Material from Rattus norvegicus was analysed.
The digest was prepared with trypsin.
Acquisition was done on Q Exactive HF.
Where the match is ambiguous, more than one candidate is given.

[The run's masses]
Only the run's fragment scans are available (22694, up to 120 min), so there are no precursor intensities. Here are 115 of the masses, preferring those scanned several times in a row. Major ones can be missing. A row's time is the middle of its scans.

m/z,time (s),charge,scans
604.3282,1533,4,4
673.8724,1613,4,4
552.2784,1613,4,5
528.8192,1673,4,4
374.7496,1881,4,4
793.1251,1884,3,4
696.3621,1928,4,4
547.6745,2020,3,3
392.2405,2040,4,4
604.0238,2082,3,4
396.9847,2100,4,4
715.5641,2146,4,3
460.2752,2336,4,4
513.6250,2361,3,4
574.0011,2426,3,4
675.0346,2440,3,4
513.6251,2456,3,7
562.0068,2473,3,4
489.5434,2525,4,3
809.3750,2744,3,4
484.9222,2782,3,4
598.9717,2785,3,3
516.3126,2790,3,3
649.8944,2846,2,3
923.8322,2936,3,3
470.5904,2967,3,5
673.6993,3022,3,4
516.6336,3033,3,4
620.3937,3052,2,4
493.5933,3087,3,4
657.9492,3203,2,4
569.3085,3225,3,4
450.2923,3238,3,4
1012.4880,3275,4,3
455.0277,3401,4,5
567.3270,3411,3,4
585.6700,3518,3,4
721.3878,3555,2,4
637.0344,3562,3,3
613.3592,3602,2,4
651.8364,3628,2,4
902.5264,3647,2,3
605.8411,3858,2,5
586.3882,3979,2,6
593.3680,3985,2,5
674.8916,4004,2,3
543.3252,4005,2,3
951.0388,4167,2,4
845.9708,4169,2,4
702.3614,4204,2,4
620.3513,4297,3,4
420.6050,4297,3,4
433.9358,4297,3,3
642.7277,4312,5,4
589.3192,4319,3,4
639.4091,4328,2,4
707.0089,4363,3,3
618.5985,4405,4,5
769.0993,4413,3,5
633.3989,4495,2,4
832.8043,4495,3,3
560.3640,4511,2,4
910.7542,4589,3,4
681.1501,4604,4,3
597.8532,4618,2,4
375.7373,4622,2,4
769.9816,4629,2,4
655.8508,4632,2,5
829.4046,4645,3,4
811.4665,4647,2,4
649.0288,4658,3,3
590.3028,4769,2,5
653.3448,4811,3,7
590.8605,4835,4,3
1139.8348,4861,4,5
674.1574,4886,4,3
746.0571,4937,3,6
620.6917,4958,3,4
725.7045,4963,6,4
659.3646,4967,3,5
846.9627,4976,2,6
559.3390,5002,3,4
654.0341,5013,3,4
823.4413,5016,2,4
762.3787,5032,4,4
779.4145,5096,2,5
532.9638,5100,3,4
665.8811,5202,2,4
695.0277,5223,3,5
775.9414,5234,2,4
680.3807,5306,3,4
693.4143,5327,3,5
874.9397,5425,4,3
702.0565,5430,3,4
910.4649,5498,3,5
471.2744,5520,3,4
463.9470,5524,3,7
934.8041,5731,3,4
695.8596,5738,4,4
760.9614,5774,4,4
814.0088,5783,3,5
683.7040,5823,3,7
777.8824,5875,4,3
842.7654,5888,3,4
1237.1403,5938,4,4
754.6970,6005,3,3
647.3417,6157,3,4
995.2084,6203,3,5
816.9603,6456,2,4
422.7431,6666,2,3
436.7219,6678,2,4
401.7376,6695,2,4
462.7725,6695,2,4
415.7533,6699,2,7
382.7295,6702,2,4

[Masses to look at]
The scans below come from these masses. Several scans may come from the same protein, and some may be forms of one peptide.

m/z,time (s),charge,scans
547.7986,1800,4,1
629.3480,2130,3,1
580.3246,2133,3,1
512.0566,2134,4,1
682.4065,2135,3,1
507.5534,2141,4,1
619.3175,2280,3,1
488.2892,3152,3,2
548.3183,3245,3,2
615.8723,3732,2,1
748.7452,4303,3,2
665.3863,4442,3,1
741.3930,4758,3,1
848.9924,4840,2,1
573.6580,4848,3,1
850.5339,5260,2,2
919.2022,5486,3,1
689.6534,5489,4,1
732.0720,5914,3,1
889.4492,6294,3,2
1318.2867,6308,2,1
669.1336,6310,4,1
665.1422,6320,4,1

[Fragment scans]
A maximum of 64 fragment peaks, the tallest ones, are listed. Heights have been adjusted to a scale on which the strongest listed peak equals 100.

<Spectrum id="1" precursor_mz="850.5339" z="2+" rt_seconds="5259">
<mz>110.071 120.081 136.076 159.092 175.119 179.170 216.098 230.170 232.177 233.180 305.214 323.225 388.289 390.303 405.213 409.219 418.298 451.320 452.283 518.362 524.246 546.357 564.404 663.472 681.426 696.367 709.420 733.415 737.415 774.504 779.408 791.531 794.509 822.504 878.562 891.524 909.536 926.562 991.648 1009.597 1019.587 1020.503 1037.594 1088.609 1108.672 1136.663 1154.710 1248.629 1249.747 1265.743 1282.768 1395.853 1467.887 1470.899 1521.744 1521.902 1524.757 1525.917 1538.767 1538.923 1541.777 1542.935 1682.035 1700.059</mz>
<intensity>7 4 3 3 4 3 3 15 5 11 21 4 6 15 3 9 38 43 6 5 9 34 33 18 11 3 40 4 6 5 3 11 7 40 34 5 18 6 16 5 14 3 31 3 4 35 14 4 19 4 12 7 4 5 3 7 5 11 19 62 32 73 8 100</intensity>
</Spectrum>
Proposed peptide: [TMTpro]-LQYLSQVLK[TMTpro] (confidence 99%)
Fragment assignments: 451.320 y1 +K[TMTpro] | 564.404 y2 +L | 663.472 y3 +V | 791.531 y4 +Q | 878.562 y5 +S | 991.648 y6 +L | 1154.710 y7 +Y | 1282.768 y8 +Q | 418.298 b1 +[TMTpro]-L | 546.357 b2 +Q | 709.420 b3 +Y | 822.504 b4 +L | 909.536 b5 +S | 1037.594 b6 +Q | 1136.663 b7 +V | 1249.747 b8 +L | 774.504 y4-NH3 | 1265.743 y8-NH3 | 891.524 b5-H2O | 1019.587 b6-H2O | 390.303 a1 | 518.362 a2 | 681.426 a3 | 794.509 a4 | 1009.597 a6 | 1108.672 a7 | 1700.059 parent | 216.098 int. SQ | 405.213 int. QYL | 136.076 imm Y | 305.214 cleaved tag

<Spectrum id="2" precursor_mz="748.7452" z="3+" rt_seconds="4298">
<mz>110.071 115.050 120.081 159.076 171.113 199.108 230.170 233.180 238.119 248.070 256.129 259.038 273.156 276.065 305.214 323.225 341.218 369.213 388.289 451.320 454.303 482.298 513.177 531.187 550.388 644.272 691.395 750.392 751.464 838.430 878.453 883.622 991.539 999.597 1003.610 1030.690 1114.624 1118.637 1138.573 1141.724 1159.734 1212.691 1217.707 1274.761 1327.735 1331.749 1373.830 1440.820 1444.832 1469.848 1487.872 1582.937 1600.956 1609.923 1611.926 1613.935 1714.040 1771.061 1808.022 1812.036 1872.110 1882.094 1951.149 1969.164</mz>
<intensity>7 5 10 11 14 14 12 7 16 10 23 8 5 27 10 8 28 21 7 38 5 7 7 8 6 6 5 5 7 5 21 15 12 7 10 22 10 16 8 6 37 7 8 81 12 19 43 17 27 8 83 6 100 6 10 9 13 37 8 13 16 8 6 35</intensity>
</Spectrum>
Proposed peptide: DC[Carbamidomethyl]PTGILNVDEFK[TMTpro]K[TMTpro] (confidence 99%)
Fragment assignments: 451.320 y1 +K[TMTpro] | 883.622 y2 +K[TMTpro] | 1030.690 y3 +F | 1159.734 y4 +E | 1274.761 y5 +D | 1373.830 y6 +V | 1487.872 y7 +N | 1600.956 y8 +L | 1714.040 y9 +I | 1771.061 y10 +G | 1872.110 y11 +T | 1969.164 y12 +P | 276.065 b2 +DC[Carbamidomethyl] | 531.187 b5 +PTG | 644.272 b6 +I | 1141.724 y4-H2O | 1582.937 y8-H2O | 1951.149 y12-H2O | 513.177 b5-H2O | 248.070 a2 | 159.076 int. TG | 171.113 int. GI | 199.108 int. PT | 238.119 int. PTG-H2O | 256.129 int. PTG | 341.218 int. ILN | 369.213 int. PTGI | 482.298 int. PTGIL | 120.081 imm F | 305.214 cleaved tag

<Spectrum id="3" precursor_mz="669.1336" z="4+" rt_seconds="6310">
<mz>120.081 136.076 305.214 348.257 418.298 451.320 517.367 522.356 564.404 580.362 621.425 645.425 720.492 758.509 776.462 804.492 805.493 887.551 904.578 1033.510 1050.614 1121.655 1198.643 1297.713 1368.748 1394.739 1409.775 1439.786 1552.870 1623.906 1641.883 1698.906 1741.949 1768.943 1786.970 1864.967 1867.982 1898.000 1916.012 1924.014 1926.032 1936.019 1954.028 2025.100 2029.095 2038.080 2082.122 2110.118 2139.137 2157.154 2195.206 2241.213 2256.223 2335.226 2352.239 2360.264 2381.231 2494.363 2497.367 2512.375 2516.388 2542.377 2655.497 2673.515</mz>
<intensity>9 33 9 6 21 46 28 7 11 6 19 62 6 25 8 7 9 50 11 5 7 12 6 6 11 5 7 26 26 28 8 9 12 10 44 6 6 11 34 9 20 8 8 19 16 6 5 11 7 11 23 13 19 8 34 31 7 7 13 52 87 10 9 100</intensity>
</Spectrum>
Proposed peptide: no peptide assigned

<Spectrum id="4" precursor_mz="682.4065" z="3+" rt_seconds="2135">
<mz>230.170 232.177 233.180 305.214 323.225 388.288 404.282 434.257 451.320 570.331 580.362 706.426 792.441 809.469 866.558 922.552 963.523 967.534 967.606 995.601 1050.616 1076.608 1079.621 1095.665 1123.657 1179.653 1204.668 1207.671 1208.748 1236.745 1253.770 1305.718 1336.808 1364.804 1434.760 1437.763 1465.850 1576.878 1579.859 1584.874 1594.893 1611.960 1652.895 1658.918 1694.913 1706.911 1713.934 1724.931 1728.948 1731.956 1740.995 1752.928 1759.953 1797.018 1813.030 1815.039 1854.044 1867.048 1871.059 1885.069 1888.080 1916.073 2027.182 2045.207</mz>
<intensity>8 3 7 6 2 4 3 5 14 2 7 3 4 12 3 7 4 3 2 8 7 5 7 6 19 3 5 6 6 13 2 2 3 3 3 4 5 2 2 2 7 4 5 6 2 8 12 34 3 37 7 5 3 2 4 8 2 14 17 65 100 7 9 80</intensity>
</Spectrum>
Proposed peptide: [TMTpro]-EK[TMTpro]EQLQTEK[TMTpro] (confidence 99%)
Fragment assignments: 451.320 y1 +K[TMTpro] | 580.362 y2 +E | 809.469 y4 +QT | 922.552 y5 +L | 1050.616 y6 +Q | 1179.653 y7 +E | 1611.960 y8 +K[TMTpro] | 434.257 b1 +[TMTpro]-E | 866.558 b2 +K[TMTpro] | 995.601 b3 +E | 1123.657 b4 +Q | 1236.745 b5 +L | 1364.804 b6 +Q | 1465.850 b7 +T | 1594.893 b8 +E | 792.441 y4-NH3 | 1576.878 b8-H2O | 967.606 a3 | 1095.665 a4 | 1208.748 a5 | 1336.808 a6 | 2045.207 parent | 305.214 cleaved tag

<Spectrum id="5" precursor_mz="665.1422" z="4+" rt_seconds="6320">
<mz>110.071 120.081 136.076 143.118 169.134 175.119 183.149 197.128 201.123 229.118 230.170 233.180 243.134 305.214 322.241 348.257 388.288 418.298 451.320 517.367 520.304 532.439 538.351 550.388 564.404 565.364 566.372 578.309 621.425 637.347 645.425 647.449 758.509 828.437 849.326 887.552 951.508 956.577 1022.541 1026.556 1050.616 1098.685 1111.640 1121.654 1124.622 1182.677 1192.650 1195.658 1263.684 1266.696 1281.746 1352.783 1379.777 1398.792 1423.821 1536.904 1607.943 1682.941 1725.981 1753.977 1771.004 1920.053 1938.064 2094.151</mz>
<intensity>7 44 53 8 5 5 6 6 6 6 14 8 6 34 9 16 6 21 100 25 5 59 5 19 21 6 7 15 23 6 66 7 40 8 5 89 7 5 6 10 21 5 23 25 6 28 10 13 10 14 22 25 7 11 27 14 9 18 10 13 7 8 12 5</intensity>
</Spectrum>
Proposed peptide: no confident match

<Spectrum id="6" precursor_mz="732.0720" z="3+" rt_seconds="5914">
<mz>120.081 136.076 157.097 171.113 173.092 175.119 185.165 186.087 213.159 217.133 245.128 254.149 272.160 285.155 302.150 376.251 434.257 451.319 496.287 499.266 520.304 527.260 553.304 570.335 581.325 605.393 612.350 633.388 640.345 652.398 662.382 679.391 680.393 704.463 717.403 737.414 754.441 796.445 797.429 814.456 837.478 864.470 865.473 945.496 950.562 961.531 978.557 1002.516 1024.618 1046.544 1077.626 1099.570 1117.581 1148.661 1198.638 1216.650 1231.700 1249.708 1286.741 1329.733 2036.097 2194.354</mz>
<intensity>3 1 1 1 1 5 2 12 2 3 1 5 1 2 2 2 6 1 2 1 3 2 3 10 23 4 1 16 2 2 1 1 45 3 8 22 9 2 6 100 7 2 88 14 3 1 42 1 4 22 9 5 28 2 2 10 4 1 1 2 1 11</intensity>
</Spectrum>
Proposed peptide: [TMTpro]-EFVGQLVATMPFGPGALR (confidence 99%)
Fragment assignments: 175.119 y1 +R | 570.335 y6 | 717.403 y7 +F | 814.456 y8 +P | 945.496 y9 +M | 1046.544 y10 +T | 1117.581 y11 +A | 1216.650 y12 +V | 1329.733 y13 +L | 434.257 b1 +[TMTpro]-E | 581.325 b2 +F | 680.393 b3 +V | 737.414 b4 +G | 865.473 b5 +Q | 978.557 b6 +L | 1077.626 b7 +V | 1148.661 b8 +A | 1249.708 b9 +T | 496.287 y5-NH3 | 553.304 y6-NH3 | 797.429 y8-NH3 | 1099.570 y11-H2O | 1198.638 y12-H2O | 662.382 b3-H2O | 961.531 b6-NH3 | 1231.700 b9-H2O | 652.398 a3 | 837.478 a5 | 950.562 a6 | 157.097 int. VG | 171.113 int. VA | 173.092 int. AT | 185.165 int. LV-CO | 186.087 int. GQ | 213.159 int. LV | 217.133 int. PF-CO | 245.128 int. PF | 254.149 int. VAT-H2O | 272.160 int. VAT | 285.155 int. VGQ | 302.150 int. PFG | 527.260 int. PFGPGA | 120.081 imm F

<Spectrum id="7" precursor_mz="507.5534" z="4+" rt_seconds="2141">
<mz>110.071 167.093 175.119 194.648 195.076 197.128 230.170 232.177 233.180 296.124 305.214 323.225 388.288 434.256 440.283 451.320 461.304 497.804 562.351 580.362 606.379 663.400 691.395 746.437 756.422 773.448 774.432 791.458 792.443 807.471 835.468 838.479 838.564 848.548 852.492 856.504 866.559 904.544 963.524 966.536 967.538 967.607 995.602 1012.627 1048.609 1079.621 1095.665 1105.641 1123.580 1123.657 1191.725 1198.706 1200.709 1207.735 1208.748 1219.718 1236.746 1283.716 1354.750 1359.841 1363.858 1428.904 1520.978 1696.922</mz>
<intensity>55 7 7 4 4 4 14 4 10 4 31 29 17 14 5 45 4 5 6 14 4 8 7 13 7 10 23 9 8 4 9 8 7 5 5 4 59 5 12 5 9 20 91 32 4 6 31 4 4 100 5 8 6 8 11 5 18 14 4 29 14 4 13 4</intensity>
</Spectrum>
Compared with scan 4, the neutral mass is about 18.01 Da lighter. The peaks in common include scan 4's b1, b2, b3, b4, b5, y1 and y2. Shifted by that mass: that scan's y4 to 791.458, y5 to 904.544.
Proposed peptide: [TMTpro]-EK[TMTpro]EQLQT[Dehydrated]EK[TMTpro] (confidence 90%)
Fragment assignments: 451.320 y1 +K[TMTpro] | 580.362 y2 +E | 663.400 y3 +T[Dehydrated] | 791.458 y4 +Q | 904.544 y5 +L | 434.256 b1 +[TMTpro]-E | 866.559 b2 +K[TMTpro] | 995.602 b3 +E | 1123.657 b4 +Q | 1236.746 b5 +L | 562.351 y2-H2O | 773.448 y4-H2O | 774.432 y4-NH3 | 848.548 b2-H2O | 1105.641 b4-H2O | 1219.718 b5-NH3 | 838.564 a2 | 967.607 a3 | 1095.665 a4 | 1208.748 a5 | 305.214 cleaved tag

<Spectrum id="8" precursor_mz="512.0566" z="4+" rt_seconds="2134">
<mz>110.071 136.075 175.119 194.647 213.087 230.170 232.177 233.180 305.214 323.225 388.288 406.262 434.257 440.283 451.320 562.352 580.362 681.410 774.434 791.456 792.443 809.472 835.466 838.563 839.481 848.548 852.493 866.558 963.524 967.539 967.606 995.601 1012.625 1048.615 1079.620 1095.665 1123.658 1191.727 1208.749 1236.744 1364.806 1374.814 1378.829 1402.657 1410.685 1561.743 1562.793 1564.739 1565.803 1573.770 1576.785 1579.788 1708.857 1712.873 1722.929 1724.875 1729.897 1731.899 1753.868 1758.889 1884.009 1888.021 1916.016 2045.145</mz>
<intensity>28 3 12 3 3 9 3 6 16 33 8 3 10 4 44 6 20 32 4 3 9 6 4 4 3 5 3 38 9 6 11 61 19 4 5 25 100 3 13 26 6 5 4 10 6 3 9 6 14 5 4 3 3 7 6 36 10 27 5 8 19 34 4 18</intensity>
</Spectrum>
The same neutral mass as scan 4, at another charge and at about the same time. Shared peaks include scan 4's b2, b3, b4, b5, b6, y1, y2 and y4.
Proposed peptide: [TMTpro]-EK[TMTpro]EQLQTEK[TMTpro] (confidence 99%)
Fragment assignments: 451.320 y1 +K[TMTpro] | 580.362 y2 +E | 681.410 y3 +T | 809.472 y4 +Q | 434.257 b1 +[TMTpro]-E | 866.558 b2 +K[TMTpro] | 995.601 b3 +E | 1123.658 b4 +Q | 1236.744 b5 +L | 1364.806 b6 +Q | 562.352 y2-H2O | 791.456 y4-H2O | 792.443 y4-NH3 | 848.548 b2-H2O | 406.262 a1 | 838.563 a2 | 967.606 a3 | 1095.665 a4 | 1208.749 a5 | 305.214 cleaved tag

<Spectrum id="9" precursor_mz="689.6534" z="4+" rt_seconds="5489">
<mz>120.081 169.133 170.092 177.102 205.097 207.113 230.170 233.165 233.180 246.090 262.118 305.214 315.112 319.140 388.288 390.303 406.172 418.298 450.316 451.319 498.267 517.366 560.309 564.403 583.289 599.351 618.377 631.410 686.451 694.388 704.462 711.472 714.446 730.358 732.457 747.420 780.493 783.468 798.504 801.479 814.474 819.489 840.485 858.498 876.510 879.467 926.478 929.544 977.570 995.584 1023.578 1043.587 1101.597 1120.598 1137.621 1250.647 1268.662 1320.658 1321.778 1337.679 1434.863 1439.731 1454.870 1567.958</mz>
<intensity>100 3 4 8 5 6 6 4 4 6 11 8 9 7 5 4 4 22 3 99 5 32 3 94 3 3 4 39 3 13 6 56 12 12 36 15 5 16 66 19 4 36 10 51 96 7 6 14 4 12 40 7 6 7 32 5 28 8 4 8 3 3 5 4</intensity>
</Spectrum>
Proposed peptide: [TMTpro]-ALEELQEALAEK[TMTpro]EELK[TMTpro] (confidence 85%); something unlisted (confidence 15%)
Fragment assignments: 451.319 y1 +K[TMTpro] | 564.403 y2 +L | 1454.870 y7 | 1567.958 y8 +L | 618.377 b3 +[TMTpro]-ALE | 747.420 b4 +E | 305.214 cleaved tag
Probable co-eluting peptide: [TMTpro]-LVNTSGFNMSFLK[TMTpro], 3+, precursor 689.39. Ions: 517.366 b2 | 631.410 b3 | 711.472 y3 | 732.457 b4 | 798.504 y4 | 819.489 b5 | 876.510 b6 | 929.544 y5 | 1023.578 b7 | 1043.587 y6 | 1137.621 b8 | 1268.662 b9

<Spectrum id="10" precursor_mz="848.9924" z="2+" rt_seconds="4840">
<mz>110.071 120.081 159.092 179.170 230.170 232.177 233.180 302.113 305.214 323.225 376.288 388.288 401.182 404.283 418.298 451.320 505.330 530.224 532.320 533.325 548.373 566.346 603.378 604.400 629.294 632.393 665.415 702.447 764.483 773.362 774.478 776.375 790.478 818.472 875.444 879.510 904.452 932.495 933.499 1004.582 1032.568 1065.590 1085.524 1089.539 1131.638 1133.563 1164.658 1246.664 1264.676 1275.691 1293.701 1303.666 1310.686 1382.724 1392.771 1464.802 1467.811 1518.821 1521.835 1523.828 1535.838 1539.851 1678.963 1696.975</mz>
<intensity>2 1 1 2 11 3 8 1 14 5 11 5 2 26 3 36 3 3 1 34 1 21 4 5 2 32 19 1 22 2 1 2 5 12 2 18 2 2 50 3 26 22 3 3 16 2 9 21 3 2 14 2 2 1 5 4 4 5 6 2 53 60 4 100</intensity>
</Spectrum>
Proposed peptide: [TMTpro]-VEVWDVVDK[TMTpro] (confidence 99%)
Fragment assignments: 451.320 y1 +K[TMTpro] | 566.346 y2 +D | 665.415 y3 +V | 764.483 y4 +V | 879.510 y5 +D | 1065.590 y6 +W | 1164.658 y7 +V | 1293.701 y8 +E | 404.283 b1 +[TMTpro]-V | 533.325 b2 +E | 632.393 b3 +V | 818.472 b4 +W | 933.499 b5 +D | 1032.568 b6 +V | 1131.638 b7 +V | 1246.664 b8 +D | 1275.691 y8-H2O | 376.288 a1 | 505.330 a2 | 604.400 a3 | 790.478 a4 | 1696.975 parent | 302.113 int. WD | 401.182 int. VWD | 530.224 int. EVWD | 159.092 imm W | 305.214 cleaved tag

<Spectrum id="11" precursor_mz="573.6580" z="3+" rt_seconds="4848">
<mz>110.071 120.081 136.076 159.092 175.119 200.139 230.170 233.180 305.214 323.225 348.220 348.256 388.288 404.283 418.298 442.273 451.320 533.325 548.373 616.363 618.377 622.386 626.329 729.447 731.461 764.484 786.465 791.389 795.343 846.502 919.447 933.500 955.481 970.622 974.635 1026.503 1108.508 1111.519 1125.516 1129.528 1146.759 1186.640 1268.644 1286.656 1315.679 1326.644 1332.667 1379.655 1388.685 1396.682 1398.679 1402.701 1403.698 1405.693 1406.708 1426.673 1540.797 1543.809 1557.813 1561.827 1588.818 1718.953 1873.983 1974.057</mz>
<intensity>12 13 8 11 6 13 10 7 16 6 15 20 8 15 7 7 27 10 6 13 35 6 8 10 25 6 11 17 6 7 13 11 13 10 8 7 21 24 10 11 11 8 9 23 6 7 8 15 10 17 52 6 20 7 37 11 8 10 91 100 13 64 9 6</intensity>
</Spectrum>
Proposed peptide: [TMTpro]-VEVWDVVDK[TMTpro] with a sodium ion in place of a proton (+21.982 Da) (unlocalised) (confidence 30%); something unlisted (confidence 70%)
Fragment assignments: 451.320 y1 +K[TMTpro] | 764.484 y4 +VVD | 1186.640 y7 +VWD[Cation:Na] | 1315.679 y8 +E | 404.283 b1 +[TMTpro]-V | 533.325 b2 +E | 955.481 b5 +VWD[Cation:Na] | 1268.644 b8 +VVD | 1718.953 parent | 159.092 imm W | 305.214 cleaved tag

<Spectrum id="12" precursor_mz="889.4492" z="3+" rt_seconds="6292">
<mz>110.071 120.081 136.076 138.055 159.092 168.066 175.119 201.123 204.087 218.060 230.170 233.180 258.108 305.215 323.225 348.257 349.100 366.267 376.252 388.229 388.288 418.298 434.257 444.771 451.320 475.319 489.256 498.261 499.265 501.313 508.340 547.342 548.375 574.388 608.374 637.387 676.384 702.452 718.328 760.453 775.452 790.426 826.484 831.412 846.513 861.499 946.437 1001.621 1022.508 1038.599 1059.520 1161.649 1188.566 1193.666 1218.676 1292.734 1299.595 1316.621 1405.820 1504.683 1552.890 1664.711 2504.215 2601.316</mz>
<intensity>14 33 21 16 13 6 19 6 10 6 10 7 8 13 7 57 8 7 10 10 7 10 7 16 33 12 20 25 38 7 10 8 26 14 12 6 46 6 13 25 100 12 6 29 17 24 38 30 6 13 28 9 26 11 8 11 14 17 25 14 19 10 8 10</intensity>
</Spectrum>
Proposed peptide: [TMTpro]-ELEVLLC[Carbamidomethyl]GMQEIDLNDWQR at M+1 (confidence 99%)
Fragment assignments: 175.119 y1 +R | 489.256 y3 +WQ | 718.328 y5 +ND | 831.412 y6 +L | 946.437 y7 +D | 1059.520 y8 +I | 1188.566 y9 +E | 1316.621 y10 +Q | 1504.683 y12 +GM | 1664.711 y13 +C[Carbamidomethyl] | 434.257 b1 +[TMTpro]-E | 547.342 b2 +L | 676.384 b3 +E | 775.452 b4 +V | 1001.621 b6 +LL | 1161.649 b7 +C[Carbamidomethyl] | 1218.676 b8 +G | 1299.595 y10-NH3 | 218.060 int. C[Carbamidomethyl]G | 258.108 int. QE | 349.100 int. C[Carbamidomethyl]GM | 159.092 imm W | 305.215 cleaved tag

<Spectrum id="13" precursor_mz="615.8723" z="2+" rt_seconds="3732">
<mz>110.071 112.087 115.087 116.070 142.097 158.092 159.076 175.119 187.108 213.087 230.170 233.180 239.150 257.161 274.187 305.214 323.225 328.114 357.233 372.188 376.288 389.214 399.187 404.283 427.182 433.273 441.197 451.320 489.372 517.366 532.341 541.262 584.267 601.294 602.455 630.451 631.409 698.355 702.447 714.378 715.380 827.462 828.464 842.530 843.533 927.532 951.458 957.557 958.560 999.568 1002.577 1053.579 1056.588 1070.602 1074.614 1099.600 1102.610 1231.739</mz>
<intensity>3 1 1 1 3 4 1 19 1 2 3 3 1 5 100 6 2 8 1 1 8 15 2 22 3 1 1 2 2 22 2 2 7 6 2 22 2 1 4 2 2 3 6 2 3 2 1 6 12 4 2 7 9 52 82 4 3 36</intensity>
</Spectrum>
Proposed peptide: [TMTpro]-VILPDDVR (confidence 99%)
Fragment assignments: 175.119 y1 +R | 274.187 y2 +V | 389.214 y3 +D | 601.294 y5 +PD | 714.378 y6 +L | 827.462 y7 +I | 404.283 b1 +[TMTpro]-V | 517.366 b2 +I | 630.451 b3 +L | 842.530 b5 +PD | 957.557 b6 +D | 158.092 y1-NH3 | 257.161 y2-NH3 | 372.188 y3-NH3 | 584.267 y5-NH3 | 376.288 a1 | 489.372 a2 | 602.455 a3 | 213.087 int. PD | 328.114 int. PDD | 427.182 int. PDDV | 441.197 int. LPDD | 112.087 imm R-NH3 | 305.214 cleaved tag

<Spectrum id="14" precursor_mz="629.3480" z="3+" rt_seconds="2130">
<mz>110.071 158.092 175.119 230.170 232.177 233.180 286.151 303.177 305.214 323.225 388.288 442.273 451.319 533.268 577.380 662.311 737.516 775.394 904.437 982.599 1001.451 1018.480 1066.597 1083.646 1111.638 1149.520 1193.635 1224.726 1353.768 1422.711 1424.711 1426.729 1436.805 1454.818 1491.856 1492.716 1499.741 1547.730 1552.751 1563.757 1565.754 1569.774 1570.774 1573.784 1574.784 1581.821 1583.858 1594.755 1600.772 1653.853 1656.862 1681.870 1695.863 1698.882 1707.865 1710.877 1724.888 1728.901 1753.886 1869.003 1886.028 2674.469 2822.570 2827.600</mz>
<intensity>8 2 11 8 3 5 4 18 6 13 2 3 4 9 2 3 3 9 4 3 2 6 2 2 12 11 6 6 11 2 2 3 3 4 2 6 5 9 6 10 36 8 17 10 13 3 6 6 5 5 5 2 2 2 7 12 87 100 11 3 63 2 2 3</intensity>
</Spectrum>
Proposed peptide: [TMTpro]-K[TMTpro]MNELETEQR (confidence 99%)
Fragment assignments: 175.119 y1 +R | 303.177 y2 +Q | 533.268 y4 +TE | 662.311 y5 +E | 775.394 y6 +L | 904.437 y7 +E | 1018.480 y8 +N | 1149.520 y9 +M | 737.516 b1 +[TMTpro]-K[TMTpro] | 982.599 b3 +MN | 1111.638 b4 +E | 1224.726 b5 +L | 1353.768 b6 +E | 1454.818 b7 +T | 1583.858 b8 +E | 158.092 y1-NH3 | 286.151 y2-NH3 | 1001.451 y8-NH3 | 1436.805 b7-H2O | 1083.646 a4 | 1886.028 parent | 305.214 cleaved tag

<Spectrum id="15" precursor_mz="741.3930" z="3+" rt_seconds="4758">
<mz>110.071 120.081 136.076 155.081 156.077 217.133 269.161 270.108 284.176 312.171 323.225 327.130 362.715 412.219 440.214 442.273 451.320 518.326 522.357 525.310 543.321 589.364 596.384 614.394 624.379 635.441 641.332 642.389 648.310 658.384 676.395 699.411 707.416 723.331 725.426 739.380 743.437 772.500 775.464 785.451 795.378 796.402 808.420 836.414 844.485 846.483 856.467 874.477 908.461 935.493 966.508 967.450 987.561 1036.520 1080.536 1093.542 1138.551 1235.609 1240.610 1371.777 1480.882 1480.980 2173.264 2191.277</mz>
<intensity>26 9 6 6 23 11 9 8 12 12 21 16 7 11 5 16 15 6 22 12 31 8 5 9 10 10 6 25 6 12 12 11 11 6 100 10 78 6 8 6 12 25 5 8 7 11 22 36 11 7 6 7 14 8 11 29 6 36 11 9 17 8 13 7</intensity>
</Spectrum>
Proposed peptide: [TMTpro]-HTVTMIPGDGIGPELMLH (confidence 99%)
Fragment assignments: 156.077 y1 +H | 269.161 y2 +L | 739.380 y6 | 796.402 y7 +G | 966.508 y9 +GI | 1138.551 y11 +GD | 1235.609 y12 +P | 442.273 b1 +[TMTpro]-H | 543.321 b2 +T | 642.389 b3 +V | 743.437 b4 +T | 874.477 b5 +M | 987.561 b6 +I | 525.310 b2-H2O | 624.379 b3-H2O | 725.426 b4-H2O | 856.467 b5-H2O | 614.394 a3 | 846.483 a5 | 155.081 int. PG | 270.108 int. PGD | 327.130 int. PGDG | 440.214 int. PGDGI | 110.071 imm H

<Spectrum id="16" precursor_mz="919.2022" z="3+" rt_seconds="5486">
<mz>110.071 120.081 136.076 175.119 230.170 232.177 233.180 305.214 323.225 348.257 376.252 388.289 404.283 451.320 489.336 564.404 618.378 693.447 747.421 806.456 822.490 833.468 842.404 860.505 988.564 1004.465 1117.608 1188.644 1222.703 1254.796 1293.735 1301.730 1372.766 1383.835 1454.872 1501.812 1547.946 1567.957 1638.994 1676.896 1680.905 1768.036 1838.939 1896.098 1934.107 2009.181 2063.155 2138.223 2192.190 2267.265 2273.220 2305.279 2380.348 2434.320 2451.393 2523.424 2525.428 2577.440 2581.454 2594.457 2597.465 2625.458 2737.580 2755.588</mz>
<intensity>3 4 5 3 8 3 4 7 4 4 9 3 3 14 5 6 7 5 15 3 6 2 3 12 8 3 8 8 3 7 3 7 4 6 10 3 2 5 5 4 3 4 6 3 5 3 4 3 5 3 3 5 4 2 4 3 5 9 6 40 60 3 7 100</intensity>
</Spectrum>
Same neutral mass as scan 9, in a different charge state and at about the same time. Shared peaks include scan 9's b3, b4, y1, y2, y7 and y8.
Proposed peptide: [TMTpro]-ALEELQEALAEK[TMTpro]EELK[TMTpro] (confidence 99%)
Fragment assignments: 451.320 y1 +K[TMTpro] | 564.404 y2 +L | 693.447 y3 +E | 822.490 y4 +E | 1254.796 y5 +K[TMTpro] | 1383.835 y6 +E | 1454.872 y7 +A | 1567.957 y8 +L | 1638.994 y9 +A | 1768.036 y10 +E | 1896.098 y11 +Q | 2009.181 y12 +L | 2138.223 y13 +E | 2267.265 y14 +E | 2380.348 y15 +L | 376.252 b1 +[TMTpro]-A | 489.336 b2 +L | 618.378 b3 +E | 747.421 b4 +E | 860.505 b5 +L | 988.564 b6 +Q | 1117.608 b7 +E | 1188.644 b8 +A | 1301.730 b9 +L | 1372.766 b10 +A | 1501.812 b11 +E | 1934.107 b12 +K[TMTpro] | 2063.155 b13 +E | 2192.190 b14 +E | 2305.279 b15 +L | 348.257 a1 | 2755.588 parent | 305.214 cleaved tag

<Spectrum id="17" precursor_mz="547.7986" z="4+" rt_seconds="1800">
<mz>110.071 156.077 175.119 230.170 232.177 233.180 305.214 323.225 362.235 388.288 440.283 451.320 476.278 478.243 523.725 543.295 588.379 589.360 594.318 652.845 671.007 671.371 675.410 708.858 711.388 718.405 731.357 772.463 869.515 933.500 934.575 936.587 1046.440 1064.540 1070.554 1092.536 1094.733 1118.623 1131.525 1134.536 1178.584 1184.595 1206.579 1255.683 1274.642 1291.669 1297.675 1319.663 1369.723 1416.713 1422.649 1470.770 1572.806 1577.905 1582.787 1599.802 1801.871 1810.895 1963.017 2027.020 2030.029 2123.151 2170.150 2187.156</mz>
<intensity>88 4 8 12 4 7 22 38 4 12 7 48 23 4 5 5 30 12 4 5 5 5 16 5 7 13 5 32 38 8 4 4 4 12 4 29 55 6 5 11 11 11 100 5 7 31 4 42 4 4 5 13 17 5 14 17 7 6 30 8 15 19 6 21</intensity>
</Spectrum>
Proposed peptide: none found

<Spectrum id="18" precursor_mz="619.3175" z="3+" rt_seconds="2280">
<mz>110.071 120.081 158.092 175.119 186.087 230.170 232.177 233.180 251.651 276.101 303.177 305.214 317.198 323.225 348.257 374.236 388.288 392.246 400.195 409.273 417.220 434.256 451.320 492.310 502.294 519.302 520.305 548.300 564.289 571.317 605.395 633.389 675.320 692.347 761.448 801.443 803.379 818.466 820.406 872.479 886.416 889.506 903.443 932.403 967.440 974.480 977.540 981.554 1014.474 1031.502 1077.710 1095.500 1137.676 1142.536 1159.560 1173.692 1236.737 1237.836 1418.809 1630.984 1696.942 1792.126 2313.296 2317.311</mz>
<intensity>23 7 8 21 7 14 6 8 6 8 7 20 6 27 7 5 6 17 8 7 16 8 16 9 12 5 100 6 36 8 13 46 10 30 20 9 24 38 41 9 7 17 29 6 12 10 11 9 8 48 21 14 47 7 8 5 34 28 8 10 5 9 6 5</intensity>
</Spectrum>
Proposed peptide: [TMTpro]-SQLQGAM[Oxidation]QQFNQR (confidence 99%)
Fragment assignments: 175.119 y1 +R | 303.177 y2 +Q | 417.220 y3 +N | 564.289 y4 +F | 692.347 y5 +Q | 820.406 y6 +Q | 967.440 y7 +M[Oxidation] | 1095.500 y9 +GA | 392.246 b1 +[TMTpro]-S | 520.305 b2 +Q | 633.389 b3 +L | 761.448 b4 +Q | 818.466 b5 +G | 889.506 b6 +A | 158.092 y1-NH3 | 400.195 y3-NH3 | 675.320 y5-NH3 | 803.379 y6-NH3 | 903.443 y7-CH4SO | 974.480 y8-CH4SO | 1031.502 y9-CH4SO | 1159.560 y10-CH4SO | 502.294 b2-H2O | 801.443 b5-NH3 | 872.479 b6-NH3 | 492.310 a2 | 605.395 a3 | 186.087 int. QG | 276.101 int. M[Oxidation]Q | 120.081 imm F | 305.214 cleaved tag

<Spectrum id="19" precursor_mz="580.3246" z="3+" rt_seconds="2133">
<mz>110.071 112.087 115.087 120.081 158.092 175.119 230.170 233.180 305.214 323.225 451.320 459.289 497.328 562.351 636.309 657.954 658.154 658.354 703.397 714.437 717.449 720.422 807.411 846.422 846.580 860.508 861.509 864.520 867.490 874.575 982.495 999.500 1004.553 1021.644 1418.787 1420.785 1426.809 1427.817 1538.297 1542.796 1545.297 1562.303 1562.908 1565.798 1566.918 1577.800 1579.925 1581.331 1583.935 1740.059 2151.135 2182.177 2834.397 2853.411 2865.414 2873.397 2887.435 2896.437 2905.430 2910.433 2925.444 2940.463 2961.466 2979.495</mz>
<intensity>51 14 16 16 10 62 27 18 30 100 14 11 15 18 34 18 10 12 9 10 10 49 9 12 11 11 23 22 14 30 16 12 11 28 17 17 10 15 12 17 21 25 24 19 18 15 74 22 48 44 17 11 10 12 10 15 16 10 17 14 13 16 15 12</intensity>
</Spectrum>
Proposed peptide: no reliable match

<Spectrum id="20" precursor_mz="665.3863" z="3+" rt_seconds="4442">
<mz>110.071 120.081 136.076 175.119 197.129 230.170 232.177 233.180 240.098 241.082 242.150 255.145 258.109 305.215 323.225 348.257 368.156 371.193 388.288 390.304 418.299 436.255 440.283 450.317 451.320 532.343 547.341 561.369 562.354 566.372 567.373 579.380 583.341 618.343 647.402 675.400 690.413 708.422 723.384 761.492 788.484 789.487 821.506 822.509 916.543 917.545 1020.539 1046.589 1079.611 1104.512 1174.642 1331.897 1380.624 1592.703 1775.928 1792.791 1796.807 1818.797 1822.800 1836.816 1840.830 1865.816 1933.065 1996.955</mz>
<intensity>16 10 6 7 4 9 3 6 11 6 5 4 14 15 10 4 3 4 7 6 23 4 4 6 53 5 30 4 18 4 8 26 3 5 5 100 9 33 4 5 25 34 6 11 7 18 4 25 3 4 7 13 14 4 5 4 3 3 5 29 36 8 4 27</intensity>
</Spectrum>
Proposed peptide: [TMTpro]-IEQLQEQLEQK[TMTpro] (confidence 99%)
Fragment assignments: 451.320 y1 +K[TMTpro] | 579.380 y2 +Q | 708.422 y3 +E | 821.506 y4 +L | 418.299 b1 +[TMTpro]-I | 547.341 b2 +E | 675.400 b3 +Q | 788.484 b4 +L | 916.543 b5 +Q | 561.369 y2-H2O | 562.354 y2-NH3 | 690.413 y3-H2O | 390.304 a1 | 647.402 a3 | 240.098 int. EQ-H2O | 242.150 int. QL | 258.109 int. EQ | 371.193 int. EQL | 305.215 cleaved tag

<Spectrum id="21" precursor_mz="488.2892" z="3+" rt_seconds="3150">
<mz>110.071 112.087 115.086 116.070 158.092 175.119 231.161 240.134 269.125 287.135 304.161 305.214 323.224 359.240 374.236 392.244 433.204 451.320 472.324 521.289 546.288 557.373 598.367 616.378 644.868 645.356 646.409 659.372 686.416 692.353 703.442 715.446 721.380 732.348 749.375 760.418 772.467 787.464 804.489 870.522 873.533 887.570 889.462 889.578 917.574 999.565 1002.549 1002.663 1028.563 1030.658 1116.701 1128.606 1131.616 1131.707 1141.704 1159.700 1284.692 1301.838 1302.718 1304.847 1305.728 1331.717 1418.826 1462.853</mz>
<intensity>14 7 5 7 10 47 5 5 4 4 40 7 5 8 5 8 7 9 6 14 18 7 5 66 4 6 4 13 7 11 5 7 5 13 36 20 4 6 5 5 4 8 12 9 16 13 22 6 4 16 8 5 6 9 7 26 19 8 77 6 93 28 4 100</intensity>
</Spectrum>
Proposed peptide: [TMTpro]-RLETLLEER (confidence 99%)
Fragment assignments: 175.119 y1 +R | 304.161 y2 +E | 433.204 y3 +E | 546.288 y4 +L | 659.372 y5 +L | 760.418 y6 +T | 889.462 y7 +E | 1002.549 y8 +L | 231.161 b1²⁺ +[TMTpro]-R | 703.442 b3 +LE | 804.489 b4 +T | 917.574 b5 +L | 1030.658 b6 +L | 1159.700 b7 +E | 158.092 y1-NH3 | 287.135 y2-NH3 | 557.373 b2-NH3 | 686.416 b3-NH3 | 787.464 b4-NH3 | 889.578 a5 | 1002.663 a6 | 1131.707 a7 | 1462.853 parent | 112.087 imm R-NH3 | 305.214 cleaved tag

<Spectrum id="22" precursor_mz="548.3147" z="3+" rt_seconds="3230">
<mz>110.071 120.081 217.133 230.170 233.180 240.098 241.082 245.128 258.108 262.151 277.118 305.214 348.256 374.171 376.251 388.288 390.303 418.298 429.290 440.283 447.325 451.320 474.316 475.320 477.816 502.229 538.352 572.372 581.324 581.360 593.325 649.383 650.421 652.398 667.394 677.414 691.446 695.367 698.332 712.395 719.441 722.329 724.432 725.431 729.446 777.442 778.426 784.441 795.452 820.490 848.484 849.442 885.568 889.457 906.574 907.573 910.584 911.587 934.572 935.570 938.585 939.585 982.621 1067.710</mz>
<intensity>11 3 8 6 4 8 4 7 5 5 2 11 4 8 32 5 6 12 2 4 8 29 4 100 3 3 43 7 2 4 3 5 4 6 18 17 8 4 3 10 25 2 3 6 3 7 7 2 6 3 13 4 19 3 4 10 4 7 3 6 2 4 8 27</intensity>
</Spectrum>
Proposed peptide: [TMTpro]-AVPFEQESK[TMTpro] (confidence 99%)
Fragment assignments: 451.320 y1 +K[TMTpro] | 538.352 y2 +S | 667.394 y3 +E | 795.452 y4 +Q | 376.251 b1 +[TMTpro]-A | 475.320 b2 +V | 572.372 b3 +P | 719.441 b4 +F | 848.484 b5 +E | 649.383 y3-H2O | 777.442 y4-H2O | 778.426 y4-NH3 | 348.256 a1 | 447.325 a2 | 691.446 a4 | 820.490 a5 | 217.133 int. PF-CO | 240.098 int. EQ-H2O | 245.128 int. PF | 258.108 int. EQ | 277.118 int. FE | 374.171 int. PFE | 502.229 int. PFEQ | 120.081 imm F | 305.214 cleaved tag

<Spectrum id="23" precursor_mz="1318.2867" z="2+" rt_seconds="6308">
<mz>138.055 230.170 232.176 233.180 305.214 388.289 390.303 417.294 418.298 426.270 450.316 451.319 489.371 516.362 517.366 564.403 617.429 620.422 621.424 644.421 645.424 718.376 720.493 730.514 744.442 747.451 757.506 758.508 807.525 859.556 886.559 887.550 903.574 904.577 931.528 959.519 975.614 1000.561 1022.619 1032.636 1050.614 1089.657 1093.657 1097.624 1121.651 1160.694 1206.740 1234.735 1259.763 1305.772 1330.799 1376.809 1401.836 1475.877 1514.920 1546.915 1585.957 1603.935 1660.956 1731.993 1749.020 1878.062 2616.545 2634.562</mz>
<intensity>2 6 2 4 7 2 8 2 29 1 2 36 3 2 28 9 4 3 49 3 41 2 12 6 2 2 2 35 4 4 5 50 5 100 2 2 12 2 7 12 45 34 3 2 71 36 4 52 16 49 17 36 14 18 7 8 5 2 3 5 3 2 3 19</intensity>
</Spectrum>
Proposed peptide: [TMTpro]-LVQIEYALAAVAGGAPSVGIK[TMTpro] (confidence 99%)
Fragment assignments: 451.319 y1 +K[TMTpro] | 564.403 y2 +I | 621.424 y3 +G | 720.493 y4 +V | 807.525 y5 +S | 904.577 y6 +P | 975.614 y7 +A | 1032.636 y8 +G | 1089.657 y9 +G | 1160.694 y10 +A | 1259.763 y11 +V | 1330.799 y12 +A | 1401.836 y13 +A | 1514.920 y14 +L | 1585.957 y15 +A | 1749.020 y16 +Y | 1878.062 y17 +E | 418.298 b1 +[TMTpro]-L | 517.366 b2 +V | 645.424 b3 +Q | 758.508 b4 +I | 887.550 b5 +E | 1050.614 b6 +Y | 1121.651 b7 +A | 1234.735 b8 +L | 1305.772 b9 +A | 1376.809 b10 +A | 1475.877 b11 +V | 1546.915 b12 +A | 1603.935 b13 +G | 1660.956 b14 +G | 1731.993 b15 +A | 886.559 y6-H2O | 390.303 a1 | 489.371 a2 | 617.429 a3 | 730.514 a4 | 859.556 a5 | 1022.619 a6 | 1093.657 a7 | 1206.740 a8 | 305.214 cleaved tag

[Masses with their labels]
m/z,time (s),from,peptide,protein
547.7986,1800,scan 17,no label,-
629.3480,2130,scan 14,[TMTpro]-K[TMTpro]MNELETEQR,Hook1
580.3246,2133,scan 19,no label,-
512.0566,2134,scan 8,[TMTpro]-EK[TMTpro]EQLQTEK[TMTpro],Calcoco1
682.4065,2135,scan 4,[TMTpro]-EK[TMTpro]EQLQTEK[TMTpro],Calcoco1
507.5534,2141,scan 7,[TMTpro]-EK[TMTpro]EQLQT[Dehydrated]EK[TMTpro],Calcoco1
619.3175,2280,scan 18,[TMTpro]-SQLQGAM[Oxidation]QQFNQR,Itch
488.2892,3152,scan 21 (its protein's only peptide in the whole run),[TMTpro]-RLETLLEER,Grin1 (rests on one peptide)
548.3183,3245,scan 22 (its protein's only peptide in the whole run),[TMTpro]-AVPFEQESK[TMTpro],Grm2 (rests on one peptide)
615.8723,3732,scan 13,[TMTpro]-VILPDDVR,Rabl6
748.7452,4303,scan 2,DC[Carbamidomethyl]PTGILNVDEFK[TMTpro]K[TMTpro],Hpca
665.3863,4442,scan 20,[TMTpro]-IEQLQEQLEQK[TMTpro],Hook1
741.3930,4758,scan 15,[TMTpro]-HTVTMIPGDGIGPELMLH,Idh3g
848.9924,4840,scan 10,[TMTpro]-VEVWDVVDK[TMTpro],Rabl6
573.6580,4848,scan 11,[TMTpro]-VEVWDVVDK[TMTpro] + a sodium ion in place of a proton (+21.982 Da) (site open) (only a guess),"Rabl6, if the peptide is right"
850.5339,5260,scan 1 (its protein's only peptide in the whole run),[TMTpro]-LQYLSQVLK[TMTpro],Cyp46a1 (rests on one peptide)
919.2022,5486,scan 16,[TMTpro]-ALEELQEALAEK[TMTpro]EELK[TMTpro],Hook1
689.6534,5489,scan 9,[TMTpro]-ALEELQEALAEK[TMTpro]EELK[TMTpro],Hook1
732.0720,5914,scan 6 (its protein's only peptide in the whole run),[TMTpro]-EFVGQLVATMPFGPGALR,Vwa1 (rests on one peptide)
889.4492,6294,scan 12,[TMTpro]-ELEVLLC[Carbamidomethyl]GMQEIDLNDWQR at M+1,Itch
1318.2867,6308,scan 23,[TMTpro]-LVQIEYALAAVAGGAPSVGIK[TMTpro],Psma2
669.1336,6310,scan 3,no label,-
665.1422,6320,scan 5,no label,-

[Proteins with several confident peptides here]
- Scans 9, 14, 16 and 20: 3 peptides of Hook microtubule-tethering protein 1 (Hook1, A0ABK0LH30). These scans cover residues 188-203, 494-504 and 507-516 of its 733 residues.
- Scans 10 and 13: 2 peptides of Rab-like protein 6 (Rabl6, A6JT87). These scans cover residues 96-104 and 185-192 of its 731 residues. Scan 11 may belong here too.
- Scans 12 and 18: 2 peptides of E3 ubiquitin-protein ligase (Itch, A0A0G2K9T1). These scans cover residues 366-378 and 738-756 of its 864 residues.